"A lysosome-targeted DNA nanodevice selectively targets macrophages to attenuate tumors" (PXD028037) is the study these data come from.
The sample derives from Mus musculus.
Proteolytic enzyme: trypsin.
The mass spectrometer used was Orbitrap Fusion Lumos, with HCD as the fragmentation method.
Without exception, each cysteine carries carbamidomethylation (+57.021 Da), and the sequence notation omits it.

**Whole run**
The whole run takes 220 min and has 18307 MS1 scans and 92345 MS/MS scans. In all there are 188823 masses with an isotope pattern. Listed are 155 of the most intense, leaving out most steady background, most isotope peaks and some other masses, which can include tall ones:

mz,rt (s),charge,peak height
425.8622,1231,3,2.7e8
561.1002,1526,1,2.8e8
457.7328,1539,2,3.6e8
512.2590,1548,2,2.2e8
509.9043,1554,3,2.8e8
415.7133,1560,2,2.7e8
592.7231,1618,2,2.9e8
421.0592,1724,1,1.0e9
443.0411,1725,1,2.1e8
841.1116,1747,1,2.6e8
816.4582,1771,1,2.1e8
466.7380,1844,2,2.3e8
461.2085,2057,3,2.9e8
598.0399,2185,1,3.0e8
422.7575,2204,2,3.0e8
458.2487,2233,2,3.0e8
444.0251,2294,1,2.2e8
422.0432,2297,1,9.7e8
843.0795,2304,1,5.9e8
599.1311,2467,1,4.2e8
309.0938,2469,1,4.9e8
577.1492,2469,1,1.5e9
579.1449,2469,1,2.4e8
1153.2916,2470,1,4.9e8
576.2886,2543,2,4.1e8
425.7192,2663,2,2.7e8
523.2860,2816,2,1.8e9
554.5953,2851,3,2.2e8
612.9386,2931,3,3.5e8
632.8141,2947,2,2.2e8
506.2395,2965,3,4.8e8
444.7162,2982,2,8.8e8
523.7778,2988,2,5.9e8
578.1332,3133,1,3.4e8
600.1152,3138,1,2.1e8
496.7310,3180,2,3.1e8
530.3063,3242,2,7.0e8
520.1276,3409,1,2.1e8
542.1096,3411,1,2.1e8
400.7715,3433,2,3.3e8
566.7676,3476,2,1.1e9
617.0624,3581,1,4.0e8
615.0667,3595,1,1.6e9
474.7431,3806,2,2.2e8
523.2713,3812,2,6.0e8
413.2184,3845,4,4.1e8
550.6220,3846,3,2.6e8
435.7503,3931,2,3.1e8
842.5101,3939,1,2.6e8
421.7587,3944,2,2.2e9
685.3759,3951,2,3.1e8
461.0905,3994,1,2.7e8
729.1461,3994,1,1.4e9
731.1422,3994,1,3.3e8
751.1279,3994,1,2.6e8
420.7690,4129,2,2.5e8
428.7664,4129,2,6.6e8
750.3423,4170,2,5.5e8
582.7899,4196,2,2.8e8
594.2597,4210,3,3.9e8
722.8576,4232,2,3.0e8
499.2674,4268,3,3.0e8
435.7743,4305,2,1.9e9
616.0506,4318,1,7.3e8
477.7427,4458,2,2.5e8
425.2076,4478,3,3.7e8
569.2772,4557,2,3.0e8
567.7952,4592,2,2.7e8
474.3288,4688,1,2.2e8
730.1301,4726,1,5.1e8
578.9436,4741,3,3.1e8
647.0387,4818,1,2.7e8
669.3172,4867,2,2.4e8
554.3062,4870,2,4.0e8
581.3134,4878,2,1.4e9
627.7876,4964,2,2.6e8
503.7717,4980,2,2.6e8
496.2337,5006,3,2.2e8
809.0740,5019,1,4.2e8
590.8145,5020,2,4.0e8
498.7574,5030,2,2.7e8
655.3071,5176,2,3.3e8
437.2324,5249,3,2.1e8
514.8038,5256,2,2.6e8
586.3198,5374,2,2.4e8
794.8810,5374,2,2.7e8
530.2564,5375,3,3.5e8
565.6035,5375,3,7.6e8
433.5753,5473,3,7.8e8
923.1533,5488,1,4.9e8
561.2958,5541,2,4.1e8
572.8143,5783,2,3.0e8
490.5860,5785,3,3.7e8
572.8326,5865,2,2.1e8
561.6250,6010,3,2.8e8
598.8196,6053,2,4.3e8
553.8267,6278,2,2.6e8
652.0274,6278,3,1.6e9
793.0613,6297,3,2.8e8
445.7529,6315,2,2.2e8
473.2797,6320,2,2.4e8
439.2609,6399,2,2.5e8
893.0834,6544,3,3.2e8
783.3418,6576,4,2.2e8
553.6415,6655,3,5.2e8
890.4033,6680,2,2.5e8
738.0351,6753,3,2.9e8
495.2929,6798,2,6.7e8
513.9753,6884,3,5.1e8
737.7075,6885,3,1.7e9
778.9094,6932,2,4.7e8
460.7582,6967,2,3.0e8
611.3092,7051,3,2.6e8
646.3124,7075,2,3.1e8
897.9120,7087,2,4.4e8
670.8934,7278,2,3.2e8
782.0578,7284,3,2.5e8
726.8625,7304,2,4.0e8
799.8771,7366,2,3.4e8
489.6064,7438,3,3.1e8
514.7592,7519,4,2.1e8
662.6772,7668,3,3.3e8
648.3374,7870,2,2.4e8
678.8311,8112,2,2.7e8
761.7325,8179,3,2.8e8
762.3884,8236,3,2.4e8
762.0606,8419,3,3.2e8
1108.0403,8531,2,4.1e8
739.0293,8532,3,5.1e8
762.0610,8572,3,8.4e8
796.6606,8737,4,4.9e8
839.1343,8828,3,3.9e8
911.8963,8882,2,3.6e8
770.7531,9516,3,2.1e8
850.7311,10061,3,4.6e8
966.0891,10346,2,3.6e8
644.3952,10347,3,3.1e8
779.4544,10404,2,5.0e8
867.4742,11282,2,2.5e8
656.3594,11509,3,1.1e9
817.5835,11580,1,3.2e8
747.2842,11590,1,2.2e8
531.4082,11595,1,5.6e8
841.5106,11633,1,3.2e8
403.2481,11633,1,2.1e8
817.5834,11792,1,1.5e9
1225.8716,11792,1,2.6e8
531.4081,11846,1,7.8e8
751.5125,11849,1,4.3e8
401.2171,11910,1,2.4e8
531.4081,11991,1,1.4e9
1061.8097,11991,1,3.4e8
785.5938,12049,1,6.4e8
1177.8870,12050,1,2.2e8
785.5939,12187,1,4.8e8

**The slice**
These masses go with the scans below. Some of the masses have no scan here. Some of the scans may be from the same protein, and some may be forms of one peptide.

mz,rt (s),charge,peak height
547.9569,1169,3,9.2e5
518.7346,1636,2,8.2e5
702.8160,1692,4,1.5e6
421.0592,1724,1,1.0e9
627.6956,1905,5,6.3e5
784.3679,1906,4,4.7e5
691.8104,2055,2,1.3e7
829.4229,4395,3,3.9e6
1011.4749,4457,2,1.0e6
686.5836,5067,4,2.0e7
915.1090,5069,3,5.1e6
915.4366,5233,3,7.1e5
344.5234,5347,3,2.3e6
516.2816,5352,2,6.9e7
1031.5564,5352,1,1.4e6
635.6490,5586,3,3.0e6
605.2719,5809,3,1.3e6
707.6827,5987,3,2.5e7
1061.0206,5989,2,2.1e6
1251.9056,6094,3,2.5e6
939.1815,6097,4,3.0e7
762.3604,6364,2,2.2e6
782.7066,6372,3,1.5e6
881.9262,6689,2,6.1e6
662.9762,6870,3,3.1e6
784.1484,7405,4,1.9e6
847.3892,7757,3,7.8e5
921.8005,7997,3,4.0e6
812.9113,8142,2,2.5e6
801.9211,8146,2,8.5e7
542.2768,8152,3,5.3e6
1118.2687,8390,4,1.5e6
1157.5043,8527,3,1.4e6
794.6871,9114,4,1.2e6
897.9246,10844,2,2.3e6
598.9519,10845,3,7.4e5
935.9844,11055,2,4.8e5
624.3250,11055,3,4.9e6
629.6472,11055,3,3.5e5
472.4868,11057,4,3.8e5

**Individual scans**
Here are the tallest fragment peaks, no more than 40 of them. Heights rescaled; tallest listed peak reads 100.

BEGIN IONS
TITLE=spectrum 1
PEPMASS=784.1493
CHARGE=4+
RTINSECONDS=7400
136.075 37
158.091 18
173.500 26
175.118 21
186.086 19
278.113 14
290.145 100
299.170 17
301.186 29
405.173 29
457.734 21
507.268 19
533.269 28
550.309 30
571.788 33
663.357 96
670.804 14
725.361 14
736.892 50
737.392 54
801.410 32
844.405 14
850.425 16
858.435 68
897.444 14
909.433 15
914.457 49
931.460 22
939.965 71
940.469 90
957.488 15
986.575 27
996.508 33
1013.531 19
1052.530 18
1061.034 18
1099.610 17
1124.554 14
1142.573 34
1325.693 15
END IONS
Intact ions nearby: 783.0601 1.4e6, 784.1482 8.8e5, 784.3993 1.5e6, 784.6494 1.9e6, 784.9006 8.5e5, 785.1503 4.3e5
Peptide: unidentified

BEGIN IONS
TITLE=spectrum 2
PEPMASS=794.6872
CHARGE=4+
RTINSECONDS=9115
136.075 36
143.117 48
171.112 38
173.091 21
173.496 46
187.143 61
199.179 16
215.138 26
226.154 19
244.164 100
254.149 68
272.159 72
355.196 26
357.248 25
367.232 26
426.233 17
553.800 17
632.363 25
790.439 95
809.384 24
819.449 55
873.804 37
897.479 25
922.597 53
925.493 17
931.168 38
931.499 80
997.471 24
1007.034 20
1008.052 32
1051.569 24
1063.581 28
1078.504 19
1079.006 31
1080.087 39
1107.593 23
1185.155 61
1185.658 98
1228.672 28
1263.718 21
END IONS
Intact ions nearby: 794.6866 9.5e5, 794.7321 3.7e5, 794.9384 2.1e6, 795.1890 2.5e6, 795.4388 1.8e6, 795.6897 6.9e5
Peptide: GITITAYSPLGSPDRPSAKPEDPLLLEIPK [probable, 90%]
Assigned peaks:
Imm-Y 136.075
a2 143.117
b2 171.112
int. TA 173.091
int. IT-CO 187.143
int. IT 215.138
y2-H2O 226.154
y2 244.164
b3-H2O 254.149
b3 272.159
int. KPE 355.196
y3 357.248
b4-H2O 367.232
int. AKPE 426.233
y11^2+ 632.363
y22^3+ 790.439
y23^3+ 819.449
y24^3+ 873.804
b26^3+ 897.479
y8 922.597
y26^3+ 931.168
y26^3+ 13C 931.499
y18^2+ 1008.052
y19^2+ 1051.569
y20^2+ 1080.087
y22^2+ 1185.155
y22^2+ 13C 1185.658
y23^2+ 1228.672
y11 1263.718

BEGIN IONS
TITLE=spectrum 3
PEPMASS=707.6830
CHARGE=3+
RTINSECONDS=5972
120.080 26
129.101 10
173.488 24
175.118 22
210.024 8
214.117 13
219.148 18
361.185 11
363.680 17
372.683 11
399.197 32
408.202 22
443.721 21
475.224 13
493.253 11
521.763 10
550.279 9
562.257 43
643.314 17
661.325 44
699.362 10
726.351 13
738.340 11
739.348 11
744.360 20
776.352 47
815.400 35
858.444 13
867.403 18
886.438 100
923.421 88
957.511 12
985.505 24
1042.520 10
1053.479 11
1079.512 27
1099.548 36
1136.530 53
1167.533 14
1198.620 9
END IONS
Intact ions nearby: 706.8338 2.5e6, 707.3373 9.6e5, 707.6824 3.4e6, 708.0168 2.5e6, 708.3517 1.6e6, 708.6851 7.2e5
Peptide: RGTGGVDTAAVGGVFDVSNADR [secure, 99%]
Assigned peaks:
Imm-F 120.080
y1 175.118
int. GGV 214.117
y3 361.185
b8-H2O^2+ 363.680
b8^2+ 372.683
b9-H2O^2+ 399.197
b9^2+ 408.202
b10^2+ 443.721
y4 475.224
b11^2+ 493.253
b12^2+ 521.763
b13^2+ 550.279
y5 562.257
b7 643.314
y6 661.325
b8-H2O 726.351
b8 744.360
y7 776.352
b9 815.400
a10 858.444
b10 886.438
y8 923.421
a11 957.511
b11 985.505
b12 1042.520
y10 1079.512
b13 1099.548
y11 1136.530
b14 1198.620

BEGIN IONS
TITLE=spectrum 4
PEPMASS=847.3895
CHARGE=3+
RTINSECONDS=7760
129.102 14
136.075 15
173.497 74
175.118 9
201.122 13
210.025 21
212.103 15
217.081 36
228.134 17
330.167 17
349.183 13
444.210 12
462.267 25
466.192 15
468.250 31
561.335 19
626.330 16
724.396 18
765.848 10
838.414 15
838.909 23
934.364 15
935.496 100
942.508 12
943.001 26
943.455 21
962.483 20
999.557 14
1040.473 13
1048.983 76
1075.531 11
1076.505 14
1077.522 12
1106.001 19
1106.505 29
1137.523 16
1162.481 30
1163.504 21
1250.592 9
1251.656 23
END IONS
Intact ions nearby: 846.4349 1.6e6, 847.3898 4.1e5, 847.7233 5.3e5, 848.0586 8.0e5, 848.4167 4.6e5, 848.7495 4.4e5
Peptide: TDLNPDNLQGGDDLDPNYVLSSR, carrying a sodium ion in place of a proton (+21.982 Da) at an undetermined site [uncertain, 40%]; alternatively something else [uncertain, 60%]
Assigned peaks:
Imm-Y 136.075
y1 175.118
int. LS 201.122
int. NP 212.103
b2 217.081
int. LN 228.134
b3 330.167
y3 349.183
b4 444.210
y4 462.267
y8^2+ 468.250
y5 561.335
y6 724.396
y8 935.496
y19-NH3^2+ 1040.473
y19^2+ 1048.983
y20^2+ 1106.001
y20^2+ 13C 1106.505

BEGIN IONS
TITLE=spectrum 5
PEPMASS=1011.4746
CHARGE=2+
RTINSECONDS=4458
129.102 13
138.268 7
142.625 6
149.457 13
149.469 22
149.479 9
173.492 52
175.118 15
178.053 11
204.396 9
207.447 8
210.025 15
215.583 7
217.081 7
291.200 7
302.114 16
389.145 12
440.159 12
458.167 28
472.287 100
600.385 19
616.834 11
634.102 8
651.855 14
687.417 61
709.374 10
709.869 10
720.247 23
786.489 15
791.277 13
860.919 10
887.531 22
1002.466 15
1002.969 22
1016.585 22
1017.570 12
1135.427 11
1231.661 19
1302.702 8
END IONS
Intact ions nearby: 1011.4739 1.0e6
Peptide: FN[Ammonia-loss]GSSEDASQETVSKPSLR [favoured, 70%]; alternatively something else [outside chance, 30%]
Assigned peaks:
y1 175.118
int. SE 217.081
b3 302.114
b4 389.145
b5-H2O 458.167
y4 472.287
y5 600.385
y12^2+ 651.855
y6 687.417
y13^2+ 709.374
b7 720.247
y7 786.489
b8 791.277
y16^2+ 860.919
y8 887.531
prec-H2O^2+ 1002.466
prec-NH3^2+ 1002.969
y9 1016.585
b11 1135.427
y11 1231.661
y12 1302.702

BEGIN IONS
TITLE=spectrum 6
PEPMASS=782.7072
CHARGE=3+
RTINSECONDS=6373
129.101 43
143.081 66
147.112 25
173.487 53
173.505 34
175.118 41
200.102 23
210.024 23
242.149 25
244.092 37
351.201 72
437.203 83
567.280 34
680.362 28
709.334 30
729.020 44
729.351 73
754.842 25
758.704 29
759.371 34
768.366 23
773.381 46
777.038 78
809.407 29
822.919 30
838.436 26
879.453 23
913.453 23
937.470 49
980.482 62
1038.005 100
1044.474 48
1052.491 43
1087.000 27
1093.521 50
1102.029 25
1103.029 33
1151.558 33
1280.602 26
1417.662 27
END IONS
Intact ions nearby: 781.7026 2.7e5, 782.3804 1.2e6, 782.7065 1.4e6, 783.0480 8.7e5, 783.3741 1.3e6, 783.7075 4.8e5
Peptide: AAQ[Deamidated]DSDLVKHEVDQELTDGFK [favoured, 80%]; alternatively AAQDSDLVKHEVDQELTDGFK via the M+1 peak [outside chance, 15%]
Assigned peaks (best match):
y1-H2O 129.101
b2 143.081
y1 147.112
int. DQ 244.092
y3 351.201
y5 567.280
y6 680.362
y12^2+ 709.334
y13^2+ 773.381
prec-NH3^3+ 777.038
y7 809.407
y14^2+ 822.919
y15^2+ 879.453
y8 937.470
y17^2+ 980.482
y18^2+ 1038.005
y9 1052.491
y19-H2O^2+ 1093.521
y10 1151.558
y11 1280.602
y12 1417.662

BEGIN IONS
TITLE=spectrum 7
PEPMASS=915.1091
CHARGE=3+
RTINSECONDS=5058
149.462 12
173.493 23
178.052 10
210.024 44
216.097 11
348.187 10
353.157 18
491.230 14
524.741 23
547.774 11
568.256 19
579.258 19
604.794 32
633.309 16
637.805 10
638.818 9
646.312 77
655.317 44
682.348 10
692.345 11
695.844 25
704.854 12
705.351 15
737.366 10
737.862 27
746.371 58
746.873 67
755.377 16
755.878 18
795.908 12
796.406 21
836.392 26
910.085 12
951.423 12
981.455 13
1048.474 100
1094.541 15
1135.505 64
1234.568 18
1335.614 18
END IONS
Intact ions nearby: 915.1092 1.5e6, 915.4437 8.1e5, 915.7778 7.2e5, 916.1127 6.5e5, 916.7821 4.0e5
Peptide: TNHIGHTGYLNTVTVSPDGSLCASGGK [secure, 99%]
Assigned peaks:
b2 216.097
y4 348.187
b3 353.157
b9^2+ 491.230
y11^2+ 524.741
b10^2+ 547.774
y12^2+ 568.256
y6 579.258
b11^2+ 604.794
b12-H2O^2+ 646.312
b12^2+ 655.317
y7 692.345
b13-H2O^2+ 695.844
b13^2+ 704.854
b13^2+ 13C 705.351
b14-H2O^2+ 746.371
b14-H2O^2+ 13C 746.873
b14^2+ 755.377
b14^2+ 13C 755.878
b15-H2O^2+ 795.908
b15-NH3^2+ 796.406
y9 836.392
y10 951.423
b9 981.455
y11 1048.474
b10 1094.541
y12 1135.505
y13 1234.568
y14 1335.614

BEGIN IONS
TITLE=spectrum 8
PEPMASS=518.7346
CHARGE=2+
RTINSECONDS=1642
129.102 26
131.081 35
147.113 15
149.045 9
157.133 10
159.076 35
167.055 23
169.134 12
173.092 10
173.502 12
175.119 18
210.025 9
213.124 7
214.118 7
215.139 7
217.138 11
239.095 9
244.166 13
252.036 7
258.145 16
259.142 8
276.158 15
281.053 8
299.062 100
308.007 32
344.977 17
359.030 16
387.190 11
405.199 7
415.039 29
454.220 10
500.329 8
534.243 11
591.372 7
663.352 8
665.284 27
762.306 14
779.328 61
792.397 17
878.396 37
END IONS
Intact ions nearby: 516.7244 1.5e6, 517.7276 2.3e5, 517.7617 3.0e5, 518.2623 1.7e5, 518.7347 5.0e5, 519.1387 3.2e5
Peptide: SAVNMEEEK [secure, 99%]
Assigned peaks:
y1-H2O 129.102
a2 131.081
y1 147.113
b2 159.076
b3 258.145
y2 276.158
y3-H2O 387.190
y3 405.199
y4 534.243
y5 665.284
y6-NH3 762.306
y6 779.328
y7 878.396

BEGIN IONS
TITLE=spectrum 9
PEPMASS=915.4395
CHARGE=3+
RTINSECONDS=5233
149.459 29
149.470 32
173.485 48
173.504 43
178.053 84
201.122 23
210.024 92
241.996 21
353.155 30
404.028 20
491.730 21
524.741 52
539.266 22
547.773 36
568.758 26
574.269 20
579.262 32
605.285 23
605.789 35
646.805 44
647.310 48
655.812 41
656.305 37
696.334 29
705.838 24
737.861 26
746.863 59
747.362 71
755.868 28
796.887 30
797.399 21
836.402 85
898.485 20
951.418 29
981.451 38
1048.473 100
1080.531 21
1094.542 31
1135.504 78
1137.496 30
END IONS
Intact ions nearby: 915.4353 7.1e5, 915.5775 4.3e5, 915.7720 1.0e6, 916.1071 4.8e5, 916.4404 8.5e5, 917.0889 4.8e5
Relative to scan 7, this peptide measures about 0.99 Da heavier. The peaks in common include scan 7's b10, b10^2+, y6, y9, y10, y11, y11^2+ and y12. Moved by the same mass, divided by the ion's charge: that scan's b11^2+ to 605.285, b12^2+ to 655.812, b14^2+ to 755.868.
Peptide: TNHIGHTGYLN[Deamidated]TVTVSPDGSLCASGGK [probable, 90%]
Assigned peaks:
int. TV 201.122
b3 353.155
y11^2+ 524.741
b10-NH3^2+ 539.266
b10^2+ 547.773
y6 579.262
b11^2+ 605.285
b12-H2O^2+ 646.805
b12-H2O^2+ 13C 647.310
b12^2+ 655.812
b13-H2O^2+ 696.334
b14-H2O^2+ 746.863
b14-NH3^2+ 747.362
b14^2+ 755.868
b15-NH3^2+ 796.887
y9 836.402
y10 951.418
b9 981.451
y11 1048.473
b10 1094.542
y12 1135.504

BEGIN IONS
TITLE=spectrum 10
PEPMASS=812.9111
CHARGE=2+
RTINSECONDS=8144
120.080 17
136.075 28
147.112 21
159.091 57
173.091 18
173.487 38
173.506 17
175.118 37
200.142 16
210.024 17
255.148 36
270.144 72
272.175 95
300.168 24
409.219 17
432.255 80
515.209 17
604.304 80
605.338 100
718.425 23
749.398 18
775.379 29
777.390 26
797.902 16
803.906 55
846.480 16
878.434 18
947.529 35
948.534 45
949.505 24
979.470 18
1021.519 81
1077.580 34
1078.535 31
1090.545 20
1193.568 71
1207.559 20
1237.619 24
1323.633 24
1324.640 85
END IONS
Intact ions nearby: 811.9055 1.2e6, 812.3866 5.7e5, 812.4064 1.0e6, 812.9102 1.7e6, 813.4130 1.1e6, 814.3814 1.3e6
Peptide: no reliable match

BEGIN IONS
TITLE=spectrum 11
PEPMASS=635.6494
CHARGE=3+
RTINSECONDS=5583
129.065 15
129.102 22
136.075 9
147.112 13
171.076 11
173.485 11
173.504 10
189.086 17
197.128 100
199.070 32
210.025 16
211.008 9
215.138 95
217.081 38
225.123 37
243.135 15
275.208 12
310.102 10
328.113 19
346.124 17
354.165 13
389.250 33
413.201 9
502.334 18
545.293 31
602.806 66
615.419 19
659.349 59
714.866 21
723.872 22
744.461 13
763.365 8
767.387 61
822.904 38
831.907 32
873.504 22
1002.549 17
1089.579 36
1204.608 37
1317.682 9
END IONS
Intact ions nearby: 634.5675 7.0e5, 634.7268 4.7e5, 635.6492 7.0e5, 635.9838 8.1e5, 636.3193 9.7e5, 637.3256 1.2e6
Peptide: EIESEIDSEEELINKK [secure, 99%]
Assigned peaks:
y1-H2O 129.102
y1 147.112
int. ES-CO 189.086
int. ES-H2O 199.070
a2 215.138
int. ES 217.081
b2-H2O 225.123
b2 243.135
y2 275.208
int. ESE-H2O 328.113
int. ESE 346.124
b3-H2O 354.165
y3 389.250
y4 502.334
y9^2+ 545.293
y10^2+ 602.806
y5 615.419
y11^2+ 659.349
y12-H2O^2+ 714.866
y12^2+ 723.872
y6 744.461
y13^2+ 767.387
y14-H2O^2+ 822.904
y14^2+ 831.907
y7 873.504
y8 1002.549
y9 1089.579
y10 1204.608
y11 1317.682

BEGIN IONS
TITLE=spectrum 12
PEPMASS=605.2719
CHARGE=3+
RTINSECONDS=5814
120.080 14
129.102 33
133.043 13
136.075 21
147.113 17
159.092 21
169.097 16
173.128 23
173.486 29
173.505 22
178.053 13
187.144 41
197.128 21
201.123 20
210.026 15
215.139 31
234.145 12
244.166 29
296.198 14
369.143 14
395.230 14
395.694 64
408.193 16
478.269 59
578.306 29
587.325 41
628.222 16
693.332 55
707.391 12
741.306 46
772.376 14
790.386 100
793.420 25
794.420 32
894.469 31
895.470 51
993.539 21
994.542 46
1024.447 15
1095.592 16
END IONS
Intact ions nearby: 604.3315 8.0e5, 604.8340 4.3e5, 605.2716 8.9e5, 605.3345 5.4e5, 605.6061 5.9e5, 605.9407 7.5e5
Peptide: SGCEGHLPWPN[Deamidated]GICTK [probable, 90%]
Assigned peaks:
y1 147.113
Imm-W 159.092
y7^2+ 395.694
y3 408.193
y5 578.306
b6 628.222
y6 693.332
b7 741.306
y7-H2O 772.376
y7 790.386
b9 1024.447

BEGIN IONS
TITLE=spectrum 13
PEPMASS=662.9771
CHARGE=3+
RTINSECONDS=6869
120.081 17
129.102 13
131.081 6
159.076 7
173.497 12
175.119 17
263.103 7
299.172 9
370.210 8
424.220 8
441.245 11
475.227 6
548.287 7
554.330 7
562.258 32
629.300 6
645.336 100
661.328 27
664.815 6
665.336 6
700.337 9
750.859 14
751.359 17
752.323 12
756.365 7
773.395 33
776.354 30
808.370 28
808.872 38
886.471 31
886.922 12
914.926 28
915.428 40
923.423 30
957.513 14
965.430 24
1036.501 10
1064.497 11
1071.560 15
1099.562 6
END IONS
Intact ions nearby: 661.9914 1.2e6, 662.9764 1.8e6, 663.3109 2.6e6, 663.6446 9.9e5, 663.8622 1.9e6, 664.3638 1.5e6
Peptide: unassigned

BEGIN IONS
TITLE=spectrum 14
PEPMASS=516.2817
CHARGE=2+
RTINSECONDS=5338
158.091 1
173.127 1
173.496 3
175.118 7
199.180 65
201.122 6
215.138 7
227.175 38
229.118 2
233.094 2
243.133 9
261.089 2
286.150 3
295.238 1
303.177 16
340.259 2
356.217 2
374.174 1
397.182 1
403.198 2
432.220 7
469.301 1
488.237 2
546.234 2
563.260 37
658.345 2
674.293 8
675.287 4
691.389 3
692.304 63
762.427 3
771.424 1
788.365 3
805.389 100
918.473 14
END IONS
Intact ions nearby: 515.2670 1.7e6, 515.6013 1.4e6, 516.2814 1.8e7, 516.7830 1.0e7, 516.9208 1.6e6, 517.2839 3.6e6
Peptide: LLIEMEQR [secure, 99%]
Assigned peaks:
y1-NH3 158.091
y1 175.118
a2 199.180
int. IE-CO 215.138
b2 227.175
int. EM-CO 233.094
int. IE 243.133
int. EM 261.089
y2-NH3 286.150
y2 303.177
b3 340.259
int. LIE 356.217
int. IEM 374.174
y6^2+ 403.198
y3 432.220
b4 469.301
y4-NH3 546.234
y4 563.260
y5-H2O 674.293
y5 692.304
y6-NH3 788.365
y6 805.389
y7 918.473

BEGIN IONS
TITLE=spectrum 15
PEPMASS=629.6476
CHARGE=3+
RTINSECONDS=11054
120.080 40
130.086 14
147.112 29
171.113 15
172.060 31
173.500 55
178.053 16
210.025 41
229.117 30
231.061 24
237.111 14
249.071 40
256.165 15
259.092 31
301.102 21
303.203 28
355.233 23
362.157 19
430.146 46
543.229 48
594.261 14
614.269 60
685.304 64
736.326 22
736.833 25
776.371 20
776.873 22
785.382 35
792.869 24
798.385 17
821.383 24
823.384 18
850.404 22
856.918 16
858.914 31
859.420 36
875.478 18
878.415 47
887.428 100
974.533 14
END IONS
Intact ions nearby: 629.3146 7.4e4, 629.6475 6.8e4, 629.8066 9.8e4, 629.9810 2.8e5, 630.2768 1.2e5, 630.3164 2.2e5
Peptide: LGFSEVELVQMVVDGVK plus a calcium ion in place of two protons (+37.947 Da), site not determined [uncertain, 40%]; alternatively something else [uncertain, 60%]
Assigned peaks:
Imm-F 120.080
y1-NH3 130.086
y1 147.112
b2 171.113
y3 303.203
y14-H2O^2+ 776.371
y14-NH3^2+ 776.873
y14^2+ 785.382
y15-NH3^2+ 850.404
y15^2+ 858.914
y15^2+ 13C 859.420
y8 875.478
y16-H2O^2+ 878.415
y16^2+ 887.428
y9 974.533

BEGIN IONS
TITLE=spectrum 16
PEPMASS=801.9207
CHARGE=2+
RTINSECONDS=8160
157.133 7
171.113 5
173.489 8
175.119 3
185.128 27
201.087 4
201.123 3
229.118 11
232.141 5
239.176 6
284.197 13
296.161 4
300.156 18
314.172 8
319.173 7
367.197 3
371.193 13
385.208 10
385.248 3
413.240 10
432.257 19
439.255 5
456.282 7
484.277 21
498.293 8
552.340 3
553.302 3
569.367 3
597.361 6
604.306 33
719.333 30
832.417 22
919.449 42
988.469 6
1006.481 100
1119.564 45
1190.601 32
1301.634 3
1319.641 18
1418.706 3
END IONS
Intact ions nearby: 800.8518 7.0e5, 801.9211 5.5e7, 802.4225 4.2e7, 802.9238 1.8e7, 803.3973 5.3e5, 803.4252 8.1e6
Peptide: LAVEALSSLDGDLSGR [secure, 99%]
Assigned peaks:
a2 157.133
int. AV 171.113
y1 175.119
b2 185.128
int. EA 201.087
int. LS 201.123
int. VE 229.118
y2 232.141
b3 284.197
int. EAL-H2O 296.161
int. AVE 300.156
int. EAL 314.172
y3 319.173
int. AVEA 371.193
a4 385.248
b4 413.240
y4 432.257
a5 456.282
b5 484.277
a6 569.367
b6 597.361
y6 604.306
y7 719.333
y8 832.417
y9 919.449
y10-H2O 988.469
y10 1006.481
y11 1119.564
y12 1190.601
y13-H2O 1301.634
y13 1319.641
y14 1418.706

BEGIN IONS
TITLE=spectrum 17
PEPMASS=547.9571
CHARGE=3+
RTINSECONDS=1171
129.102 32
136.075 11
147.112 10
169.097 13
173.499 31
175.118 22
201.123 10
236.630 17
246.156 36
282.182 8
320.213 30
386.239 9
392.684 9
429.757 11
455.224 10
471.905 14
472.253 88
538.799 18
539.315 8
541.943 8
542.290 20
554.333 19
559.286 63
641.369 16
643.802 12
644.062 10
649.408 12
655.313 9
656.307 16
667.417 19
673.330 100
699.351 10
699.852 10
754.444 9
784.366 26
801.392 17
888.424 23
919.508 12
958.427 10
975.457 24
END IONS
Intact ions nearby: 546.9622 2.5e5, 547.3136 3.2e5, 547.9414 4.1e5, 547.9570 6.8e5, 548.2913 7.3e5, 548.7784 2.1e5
Peptide: KKEPAISSQNSPEAR [secure, 99%]
Assigned peaks:
b2^2+ 129.102
int. PA 169.097
y1 175.118
int. IS 201.123
y4^2+ 236.630
y2 246.156
int. PAI 282.182
b3 386.239
y7-NH3^2+ 392.684
y4-NH3 455.224
y4 472.253
prec-H2O^3+ 541.943
b10^2+ 542.290
b5 554.333
y5 559.286
b6-H2O 649.408
y6-H2O 655.313
y6-NH3 656.307
b6 667.417
y6 673.330
b7 754.444
y7-NH3 784.366
y7 801.392
y8 888.424
y9-NH3 958.427
y9 975.457

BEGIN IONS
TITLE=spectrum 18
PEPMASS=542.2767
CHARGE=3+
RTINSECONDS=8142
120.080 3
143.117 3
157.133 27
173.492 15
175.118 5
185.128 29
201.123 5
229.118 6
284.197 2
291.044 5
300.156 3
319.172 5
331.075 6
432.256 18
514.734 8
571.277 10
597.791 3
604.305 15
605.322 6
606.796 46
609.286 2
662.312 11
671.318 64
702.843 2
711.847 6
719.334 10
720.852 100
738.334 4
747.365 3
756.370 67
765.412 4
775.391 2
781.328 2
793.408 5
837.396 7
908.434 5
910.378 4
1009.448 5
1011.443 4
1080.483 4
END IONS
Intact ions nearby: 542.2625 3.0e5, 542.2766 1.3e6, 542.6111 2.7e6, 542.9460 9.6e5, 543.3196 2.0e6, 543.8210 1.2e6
Peptide: unidentified

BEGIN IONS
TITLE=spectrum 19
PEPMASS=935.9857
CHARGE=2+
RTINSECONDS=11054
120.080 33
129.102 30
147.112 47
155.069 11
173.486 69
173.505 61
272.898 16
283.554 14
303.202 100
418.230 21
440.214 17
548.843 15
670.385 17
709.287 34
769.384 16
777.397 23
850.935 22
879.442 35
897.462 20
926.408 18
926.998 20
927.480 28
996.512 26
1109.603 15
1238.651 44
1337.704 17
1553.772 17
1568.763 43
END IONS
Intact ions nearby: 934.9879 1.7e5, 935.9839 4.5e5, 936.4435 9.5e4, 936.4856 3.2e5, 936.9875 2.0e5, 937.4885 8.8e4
Peptide: LGFSEVELVQMVVDGVK and a sodium ion in place of a proton (+21.982 Da), position not fixed by the fragments [probable, 90%]
Assigned peaks:
Imm-F 120.080
y1-H2O 129.102
y1 147.112
y3 303.202
y4 440.214
y7 769.384
y14^2+ 777.397
y15^2+ 850.935
y16^2+ 879.442
y8 897.462
prec-NH3^2+ 927.480
y9 996.512
y10 1109.603
y11 1238.651
y12 1337.704
y14 1553.772
b14 1568.763

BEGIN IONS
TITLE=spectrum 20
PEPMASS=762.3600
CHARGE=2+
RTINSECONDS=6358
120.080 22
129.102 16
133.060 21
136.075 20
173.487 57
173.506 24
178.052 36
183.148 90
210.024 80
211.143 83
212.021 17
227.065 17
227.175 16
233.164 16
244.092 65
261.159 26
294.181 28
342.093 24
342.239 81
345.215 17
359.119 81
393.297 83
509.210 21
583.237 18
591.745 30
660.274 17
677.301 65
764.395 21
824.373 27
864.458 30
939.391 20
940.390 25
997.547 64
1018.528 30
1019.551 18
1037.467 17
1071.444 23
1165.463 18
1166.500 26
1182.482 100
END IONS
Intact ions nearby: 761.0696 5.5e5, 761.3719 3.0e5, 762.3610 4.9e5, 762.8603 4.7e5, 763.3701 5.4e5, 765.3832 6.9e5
Peptide: DQDFPAHENQPLL [probable, 85%]; alternatively something else [outside chance, 15%]
Assigned peaks:
Imm-F 120.080
b2-NH3 227.065
y2-H2O 227.175
b2 244.092
b3-NH3 342.093
y3 342.239
b3 359.119
int. HENQ 509.210
b10-NH3^2+ 583.237
b10^2+ 591.745
int. PAHENQ 677.301
b8 940.390
y9 1018.528
b10-NH3 1165.463
b10 1182.482

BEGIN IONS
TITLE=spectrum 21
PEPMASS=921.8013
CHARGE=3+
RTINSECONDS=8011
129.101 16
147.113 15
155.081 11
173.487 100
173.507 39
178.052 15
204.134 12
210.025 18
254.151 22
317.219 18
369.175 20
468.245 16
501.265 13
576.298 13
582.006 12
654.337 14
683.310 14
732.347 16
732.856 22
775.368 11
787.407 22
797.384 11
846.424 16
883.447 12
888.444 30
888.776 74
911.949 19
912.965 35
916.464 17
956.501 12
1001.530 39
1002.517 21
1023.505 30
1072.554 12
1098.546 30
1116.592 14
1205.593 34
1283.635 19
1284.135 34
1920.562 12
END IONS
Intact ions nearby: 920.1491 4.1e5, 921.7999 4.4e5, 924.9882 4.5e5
Peptide: none found

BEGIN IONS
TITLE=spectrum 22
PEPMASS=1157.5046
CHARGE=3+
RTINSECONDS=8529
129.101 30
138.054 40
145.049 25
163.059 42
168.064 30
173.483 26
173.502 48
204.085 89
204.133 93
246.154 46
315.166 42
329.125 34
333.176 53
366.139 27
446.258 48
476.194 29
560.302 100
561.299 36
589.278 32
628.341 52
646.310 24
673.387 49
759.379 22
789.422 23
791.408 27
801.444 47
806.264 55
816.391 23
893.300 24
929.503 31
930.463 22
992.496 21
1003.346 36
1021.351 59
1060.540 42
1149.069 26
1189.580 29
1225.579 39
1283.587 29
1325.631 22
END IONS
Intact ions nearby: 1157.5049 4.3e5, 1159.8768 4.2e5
Peptide: no confident match

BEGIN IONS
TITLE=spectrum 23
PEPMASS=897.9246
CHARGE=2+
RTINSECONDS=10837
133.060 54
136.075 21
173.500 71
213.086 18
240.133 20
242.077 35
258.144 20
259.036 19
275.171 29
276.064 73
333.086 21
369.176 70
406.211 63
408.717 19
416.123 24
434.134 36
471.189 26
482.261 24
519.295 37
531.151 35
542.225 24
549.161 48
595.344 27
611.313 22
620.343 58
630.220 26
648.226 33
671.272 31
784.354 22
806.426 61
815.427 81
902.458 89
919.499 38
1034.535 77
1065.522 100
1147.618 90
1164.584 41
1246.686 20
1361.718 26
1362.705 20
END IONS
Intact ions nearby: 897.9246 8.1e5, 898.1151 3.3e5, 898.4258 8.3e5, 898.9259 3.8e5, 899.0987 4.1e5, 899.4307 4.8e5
Peptide: DCGTDVLDLWTLMQK [secure, 99%]
Assigned peaks:
y2-NH3 258.144
y2 275.171
b2 276.064
b3 333.086
y3 406.211
b4-H2O 416.123
b4 434.134
y4 519.295
b5-H2O 531.151
b5 549.161
y5 620.343
b6-H2O 630.220
b6 648.226
y6 806.426
y7 919.499
y8 1034.535
y9 1147.618
y10 1246.686
y11 1361.718

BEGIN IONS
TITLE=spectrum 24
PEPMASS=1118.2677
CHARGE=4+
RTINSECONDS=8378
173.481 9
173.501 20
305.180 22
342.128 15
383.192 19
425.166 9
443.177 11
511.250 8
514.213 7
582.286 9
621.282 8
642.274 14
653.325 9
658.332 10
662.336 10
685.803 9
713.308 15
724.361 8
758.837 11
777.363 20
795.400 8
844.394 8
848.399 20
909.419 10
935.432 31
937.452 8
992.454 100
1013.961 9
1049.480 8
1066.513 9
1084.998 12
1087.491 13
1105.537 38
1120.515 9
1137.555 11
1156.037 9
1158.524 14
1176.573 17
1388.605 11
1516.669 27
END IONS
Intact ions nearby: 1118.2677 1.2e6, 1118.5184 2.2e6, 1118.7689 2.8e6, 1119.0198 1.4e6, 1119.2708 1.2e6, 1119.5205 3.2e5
Peptide: QESVSSQHGFAQPLDFM[Oxidation]RVPFSSSMQNSFQAQHIDQNDK via the M+1 peak [outside chance, 30%]; alternatively QESVSSQHGFAQPLDFMRVPFSSSM[Oxidation]QNSFQAQHIDQNDK via the M+1 peak [outside chance, 25%]; alternatively something else [uncertain, 45%]
Assigned peaks (best match):
b5-NH3 514.213
b10 1087.491
b20-H2O^2+ 1120.515
b11 1158.524

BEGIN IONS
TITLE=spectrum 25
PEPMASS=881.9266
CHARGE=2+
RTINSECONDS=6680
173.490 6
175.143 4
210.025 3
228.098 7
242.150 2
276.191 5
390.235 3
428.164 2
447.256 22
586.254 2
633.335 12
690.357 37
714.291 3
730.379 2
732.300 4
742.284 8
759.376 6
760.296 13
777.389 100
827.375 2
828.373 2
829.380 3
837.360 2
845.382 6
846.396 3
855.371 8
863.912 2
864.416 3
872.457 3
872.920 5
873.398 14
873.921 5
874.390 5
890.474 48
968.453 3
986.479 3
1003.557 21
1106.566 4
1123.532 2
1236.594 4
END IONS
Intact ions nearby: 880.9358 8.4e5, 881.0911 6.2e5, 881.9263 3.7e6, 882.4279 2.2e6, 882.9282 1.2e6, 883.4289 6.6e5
Peptide: SHM[Oxidation]YPQLMDRNKAR [uncertain, 60%]; alternatively something else [uncertain, 40%]
Assigned peaks:
b6-H2O 742.284
b6 760.296
b7-H2O 855.371
y7-H2O 872.457
prec-H2O^2+ 872.920
b7 873.398
y7 890.474
y8 1003.557

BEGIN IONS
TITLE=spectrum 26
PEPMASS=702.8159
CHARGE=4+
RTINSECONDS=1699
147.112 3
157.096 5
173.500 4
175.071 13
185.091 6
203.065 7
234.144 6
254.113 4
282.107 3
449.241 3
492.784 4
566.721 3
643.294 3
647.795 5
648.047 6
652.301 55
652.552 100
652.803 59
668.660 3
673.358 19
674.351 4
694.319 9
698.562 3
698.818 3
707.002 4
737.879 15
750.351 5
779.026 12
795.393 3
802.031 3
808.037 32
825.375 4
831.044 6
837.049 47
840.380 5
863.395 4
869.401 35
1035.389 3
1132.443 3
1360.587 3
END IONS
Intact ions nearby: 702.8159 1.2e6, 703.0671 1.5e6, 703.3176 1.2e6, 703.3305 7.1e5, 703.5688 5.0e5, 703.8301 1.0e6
Peptide: DSPSSSEDREEDEPSSRPVTSQTASK [probable, 90%]
Assigned peaks:
y1 147.112
int. SP-CO 157.096
a2 175.071
int. SP 185.091
b2 203.065
y2 234.144
b3-H2O 282.107
y13^3+ 449.241
y24^4+ 652.301
y24^4+ 13C 652.552
y24^4+ 13C2 652.803
y18^3+ 668.660
y13^2+ 673.358
prec-NH3^4+ 698.562
prec-NH3^4+ 13C 698.818
y19^3+ 707.002
y14^2+ 737.879
y21^3+ 779.026
y15^2+ 795.393
y22^3+ 808.037
y23^3+ 837.049
y24^3+ 869.401

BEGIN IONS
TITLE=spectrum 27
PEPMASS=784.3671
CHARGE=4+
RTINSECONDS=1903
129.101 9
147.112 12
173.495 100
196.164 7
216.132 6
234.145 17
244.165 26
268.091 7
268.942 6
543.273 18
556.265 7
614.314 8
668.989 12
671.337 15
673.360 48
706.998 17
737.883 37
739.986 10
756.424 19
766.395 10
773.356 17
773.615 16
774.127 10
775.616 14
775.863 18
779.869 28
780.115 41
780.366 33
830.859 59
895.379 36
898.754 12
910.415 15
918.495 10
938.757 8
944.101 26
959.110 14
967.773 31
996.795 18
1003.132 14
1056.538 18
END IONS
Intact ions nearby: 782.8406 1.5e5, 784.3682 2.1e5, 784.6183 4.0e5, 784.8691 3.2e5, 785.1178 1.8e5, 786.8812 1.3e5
Relative to scan 26, the neutral mass is about 326.20 Da heavier. Shared peaks include that scan's y1, y2, y13^2+, y14^2+ and y19^3+.
Peptide: GLRDSPSSSEDREEDEPSSRPVTSQTASK [probable, 90%]
Assigned peaks:
y1-H2O 129.101
y1 147.112
y2-H2O 216.132
y2 234.145
int. PVTSQT 614.314
y13^2+ 673.360
y19^3+ 706.998
y14^2+ 737.883
b14^2+ 773.356
prec-H2O^4+ 779.869
prec-NH3^4+ 780.115
prec-NH3^4+ 13C 780.366
b15^2+ 830.859
b16^2+ 895.379
b25^3+ 910.415
y9 918.495
b26^3+ 944.101
b27^3+ 967.773
b28^3+ 996.795

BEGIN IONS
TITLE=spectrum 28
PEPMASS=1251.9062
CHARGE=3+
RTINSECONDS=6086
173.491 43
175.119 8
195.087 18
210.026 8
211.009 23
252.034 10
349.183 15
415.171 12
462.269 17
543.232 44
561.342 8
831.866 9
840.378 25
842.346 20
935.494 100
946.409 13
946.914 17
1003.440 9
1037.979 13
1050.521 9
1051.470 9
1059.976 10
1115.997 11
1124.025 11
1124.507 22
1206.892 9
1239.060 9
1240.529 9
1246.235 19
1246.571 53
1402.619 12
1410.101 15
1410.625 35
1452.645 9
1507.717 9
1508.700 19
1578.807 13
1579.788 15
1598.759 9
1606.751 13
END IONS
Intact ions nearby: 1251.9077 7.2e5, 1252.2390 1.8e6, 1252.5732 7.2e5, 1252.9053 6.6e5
Peptide: HGGYQPSDEHKTDLNPDNLQGGDDLDPNYVLSSR [probable, 90%]
Assigned peaks:
y1 175.119
b2 195.087
y3 349.183
b4 415.171
y4 462.269
b5 543.232
y5 561.342
b15-NH3^2+ 831.866
b15^2+ 840.378
b8 842.346
y8 935.494
b17^2+ 946.409
b17^2+ 13C 946.914
b18^2+ 1003.440
y19^2+ 1037.979
y9 1050.521
b19-NH3^2+ 1051.470
b19^2+ 1059.976
b20^2+ 1124.025
prec-NH3^3+ 1246.235
prec-NH3^3+ 13C 1246.571
b26^2+ 1410.101
y14 1507.717

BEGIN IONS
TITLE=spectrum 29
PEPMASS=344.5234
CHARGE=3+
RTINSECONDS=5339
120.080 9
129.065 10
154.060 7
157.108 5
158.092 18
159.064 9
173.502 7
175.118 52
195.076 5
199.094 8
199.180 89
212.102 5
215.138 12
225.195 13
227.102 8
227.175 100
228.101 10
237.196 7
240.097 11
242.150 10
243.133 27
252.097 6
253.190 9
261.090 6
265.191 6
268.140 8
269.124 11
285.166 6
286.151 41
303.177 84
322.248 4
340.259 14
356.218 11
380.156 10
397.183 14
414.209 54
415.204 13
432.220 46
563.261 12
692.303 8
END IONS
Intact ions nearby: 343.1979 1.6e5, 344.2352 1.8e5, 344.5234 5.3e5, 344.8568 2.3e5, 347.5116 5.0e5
The same neutral mass as scan 14, at another charge and at about the same time. Shared peaks include scan 14's b2, b3, y1, y2, y3, y4 and y5.
Peptide: LLIEMEQR [secure, 99%]
Assigned peaks:
y1-H2O 157.108
y1-NH3 158.092
y1 175.118
a2 199.180
int. IE-CO 215.138
b2 227.175
int. IE 243.133
int. EM 261.090
y2-H2O 285.166
y2-NH3 286.151
y2 303.177
b3-H2O 322.248
b3 340.259
int. LIE 356.218
y3-H2O 414.209
y3 432.220
y4 563.261
y5 692.303

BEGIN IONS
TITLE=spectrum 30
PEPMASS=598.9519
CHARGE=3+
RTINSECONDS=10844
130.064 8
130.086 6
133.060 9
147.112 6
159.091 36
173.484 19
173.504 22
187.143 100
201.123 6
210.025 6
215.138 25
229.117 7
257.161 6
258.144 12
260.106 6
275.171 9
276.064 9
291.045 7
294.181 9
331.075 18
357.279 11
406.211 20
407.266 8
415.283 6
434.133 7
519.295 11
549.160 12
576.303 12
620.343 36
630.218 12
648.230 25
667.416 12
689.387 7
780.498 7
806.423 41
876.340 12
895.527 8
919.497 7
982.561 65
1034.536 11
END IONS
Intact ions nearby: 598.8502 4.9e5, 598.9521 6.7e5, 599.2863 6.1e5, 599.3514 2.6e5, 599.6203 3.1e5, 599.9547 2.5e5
Same neutral mass as scan 23, in a different charge state and at about the same time. Recurring here: scan 23's b6, y2, y3, y4, y5, y6, y7 and y8.
Peptide: DCGTDVLDLWTLMQK [secure, 99%]
Assigned peaks:
y1-NH3 130.086
y1 147.112
Imm-W 159.091
int. TL-CO 187.143
int. LD-CO 201.123
int. TL 215.138
int. LD 229.117
y2-H2O 257.161
y2-NH3 258.144
int. MQ 260.106
y2 275.171
b2 276.064
y3 406.211
b4 434.133
y4 519.295
b5 549.160
y5 620.343
b6-H2O 630.218
b6 648.230
y6 806.423
b8 876.340
y7 919.497
y8 1034.536

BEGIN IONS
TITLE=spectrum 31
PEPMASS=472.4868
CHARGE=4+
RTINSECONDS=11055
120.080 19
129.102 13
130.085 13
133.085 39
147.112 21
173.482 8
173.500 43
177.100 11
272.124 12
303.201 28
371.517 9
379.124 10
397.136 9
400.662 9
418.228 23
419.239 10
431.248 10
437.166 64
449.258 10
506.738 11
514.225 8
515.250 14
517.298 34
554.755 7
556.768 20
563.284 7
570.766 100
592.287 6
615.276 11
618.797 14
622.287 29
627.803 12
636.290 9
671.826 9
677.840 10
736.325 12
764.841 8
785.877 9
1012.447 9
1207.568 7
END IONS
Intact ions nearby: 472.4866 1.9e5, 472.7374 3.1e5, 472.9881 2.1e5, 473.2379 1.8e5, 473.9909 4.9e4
Peptide: unassigned

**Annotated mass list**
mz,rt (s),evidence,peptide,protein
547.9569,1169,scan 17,KKEPAISSQNSPEAR,Tcea1
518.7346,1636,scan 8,SAVNMEEEK,Man2a1
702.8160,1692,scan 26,DSPSSSEDREEDEPSSRPVTSQTASK,Tor1aip1
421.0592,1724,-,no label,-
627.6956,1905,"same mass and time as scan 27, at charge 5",GLRDSPSSSEDREEDEPSSRPVTSQTASK,Tor1aip1
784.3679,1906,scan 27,GLRDSPSSSEDREEDEPSSRPVTSQTASK,Tor1aip1
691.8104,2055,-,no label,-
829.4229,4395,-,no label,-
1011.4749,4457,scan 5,FN[Ammonia-loss]GSSEDASQETVSKPSLR (uncertain),"Mcm6, if the peptide is right"
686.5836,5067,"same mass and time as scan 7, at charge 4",TNHIGHTGYLNTVTVSPDGSLCASGGK,Rack1
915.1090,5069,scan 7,TNHIGHTGYLNTVTVSPDGSLCASGGK,Rack1
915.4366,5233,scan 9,TNHIGHTGYLN[Deamidated]TVTVSPDGSLCASGGK,Rack1
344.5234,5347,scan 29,LLIEMEQR,Ckb
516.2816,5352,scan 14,LLIEMEQR,Ckb
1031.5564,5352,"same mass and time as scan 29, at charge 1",LLIEMEQR,Ckb
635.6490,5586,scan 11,EIESEIDSEEELINKK,Mcm6
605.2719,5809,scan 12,SGCEGHLPWPN[Deamidated]GICTK,Nploc4
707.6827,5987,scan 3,RGTGGVDTAAVGGVFDVSNADR,Ckb
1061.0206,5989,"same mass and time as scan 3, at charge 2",RGTGGVDTAAVGGVFDVSNADR,Ckb
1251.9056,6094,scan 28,HGGYQPSDEHKTDLNPDNLQGGDDLDPNYVLSSR,Ckb
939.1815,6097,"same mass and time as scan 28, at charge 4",HGGYQPSDEHKTDLNPDNLQGGDDLDPNYVLSSR,Ckb
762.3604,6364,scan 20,DQDFPAHENQPLL,Tor1aip1 (or a close relative)
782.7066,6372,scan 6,AAQ[Deamidated]DSDLVKHEVDQELTDGFK (uncertain),Tor1aip1
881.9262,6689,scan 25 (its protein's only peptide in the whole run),SHM[Oxidation]YPQLMDRNKAR (uncertain),"Ccdc168, if the peptide is right (rests on one peptide)"
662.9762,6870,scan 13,no label,-
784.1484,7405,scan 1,no label,-
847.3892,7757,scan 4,TDLNPDNLQGGDDLDPNYVLSSR with a sodium ion in place of a proton (+21.982 Da) (unlocalised) (only a guess),"Ckb, if the peptide is right"
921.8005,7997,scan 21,no label,-
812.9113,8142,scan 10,no label,-
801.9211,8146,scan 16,LAVEALSSLDGDLSGR,Ckb
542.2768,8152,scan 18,no label,-
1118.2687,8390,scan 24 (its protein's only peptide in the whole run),QESVSSQHGFAQPLDFM[Oxidation]RVPFSSSMQNSFQAQHIDQNDK via the M+1 peak (only a guess),"Ccdc168, if the peptide is right (rests on one peptide)"
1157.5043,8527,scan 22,no label,-
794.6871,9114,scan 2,GITITAYSPLGSPDRPSAKPEDPLLLEIPK,Akr1b10
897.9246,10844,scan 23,DCGTDVLDLWTLMQK,Iah1
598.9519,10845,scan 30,DCGTDVLDLWTLMQK,Iah1
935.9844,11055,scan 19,LGFSEVELVQMVVDGVK with a sodium ion in place of a proton (+21.982 Da); the site is not settled,Ckb
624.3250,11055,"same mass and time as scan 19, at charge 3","LGFSEVELVQMVVDGVK, carrying a sodium ion in place of a proton (+21.982 Da) at an undetermined site",Ckb
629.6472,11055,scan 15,LGFSEVELVQMVVDGVK with a calcium ion in place of two protons (+37.947 Da) (unlocalised) (only a guess),"Ckb, if the peptide is right"
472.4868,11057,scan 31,no label,-

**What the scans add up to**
- Scans 3, 14, 16, 19, 28 and 29: 5 peptides of Creatine kinase B-type (Ckb, Q04447). These scans cover residues 97-130, 157-172 and 320-366 of its 381 residues. Scans 4 and 15 may belong here too.
- Scans 6, 20, 26 and 27: 4 peptides of Torsin-1A-interacting protein 1 (Tor1aip1, Q921T2). These scans cover residues 147-175, 279-291 and 462-482 of its 595 residues. 1 of the peptides could also come from a close relative.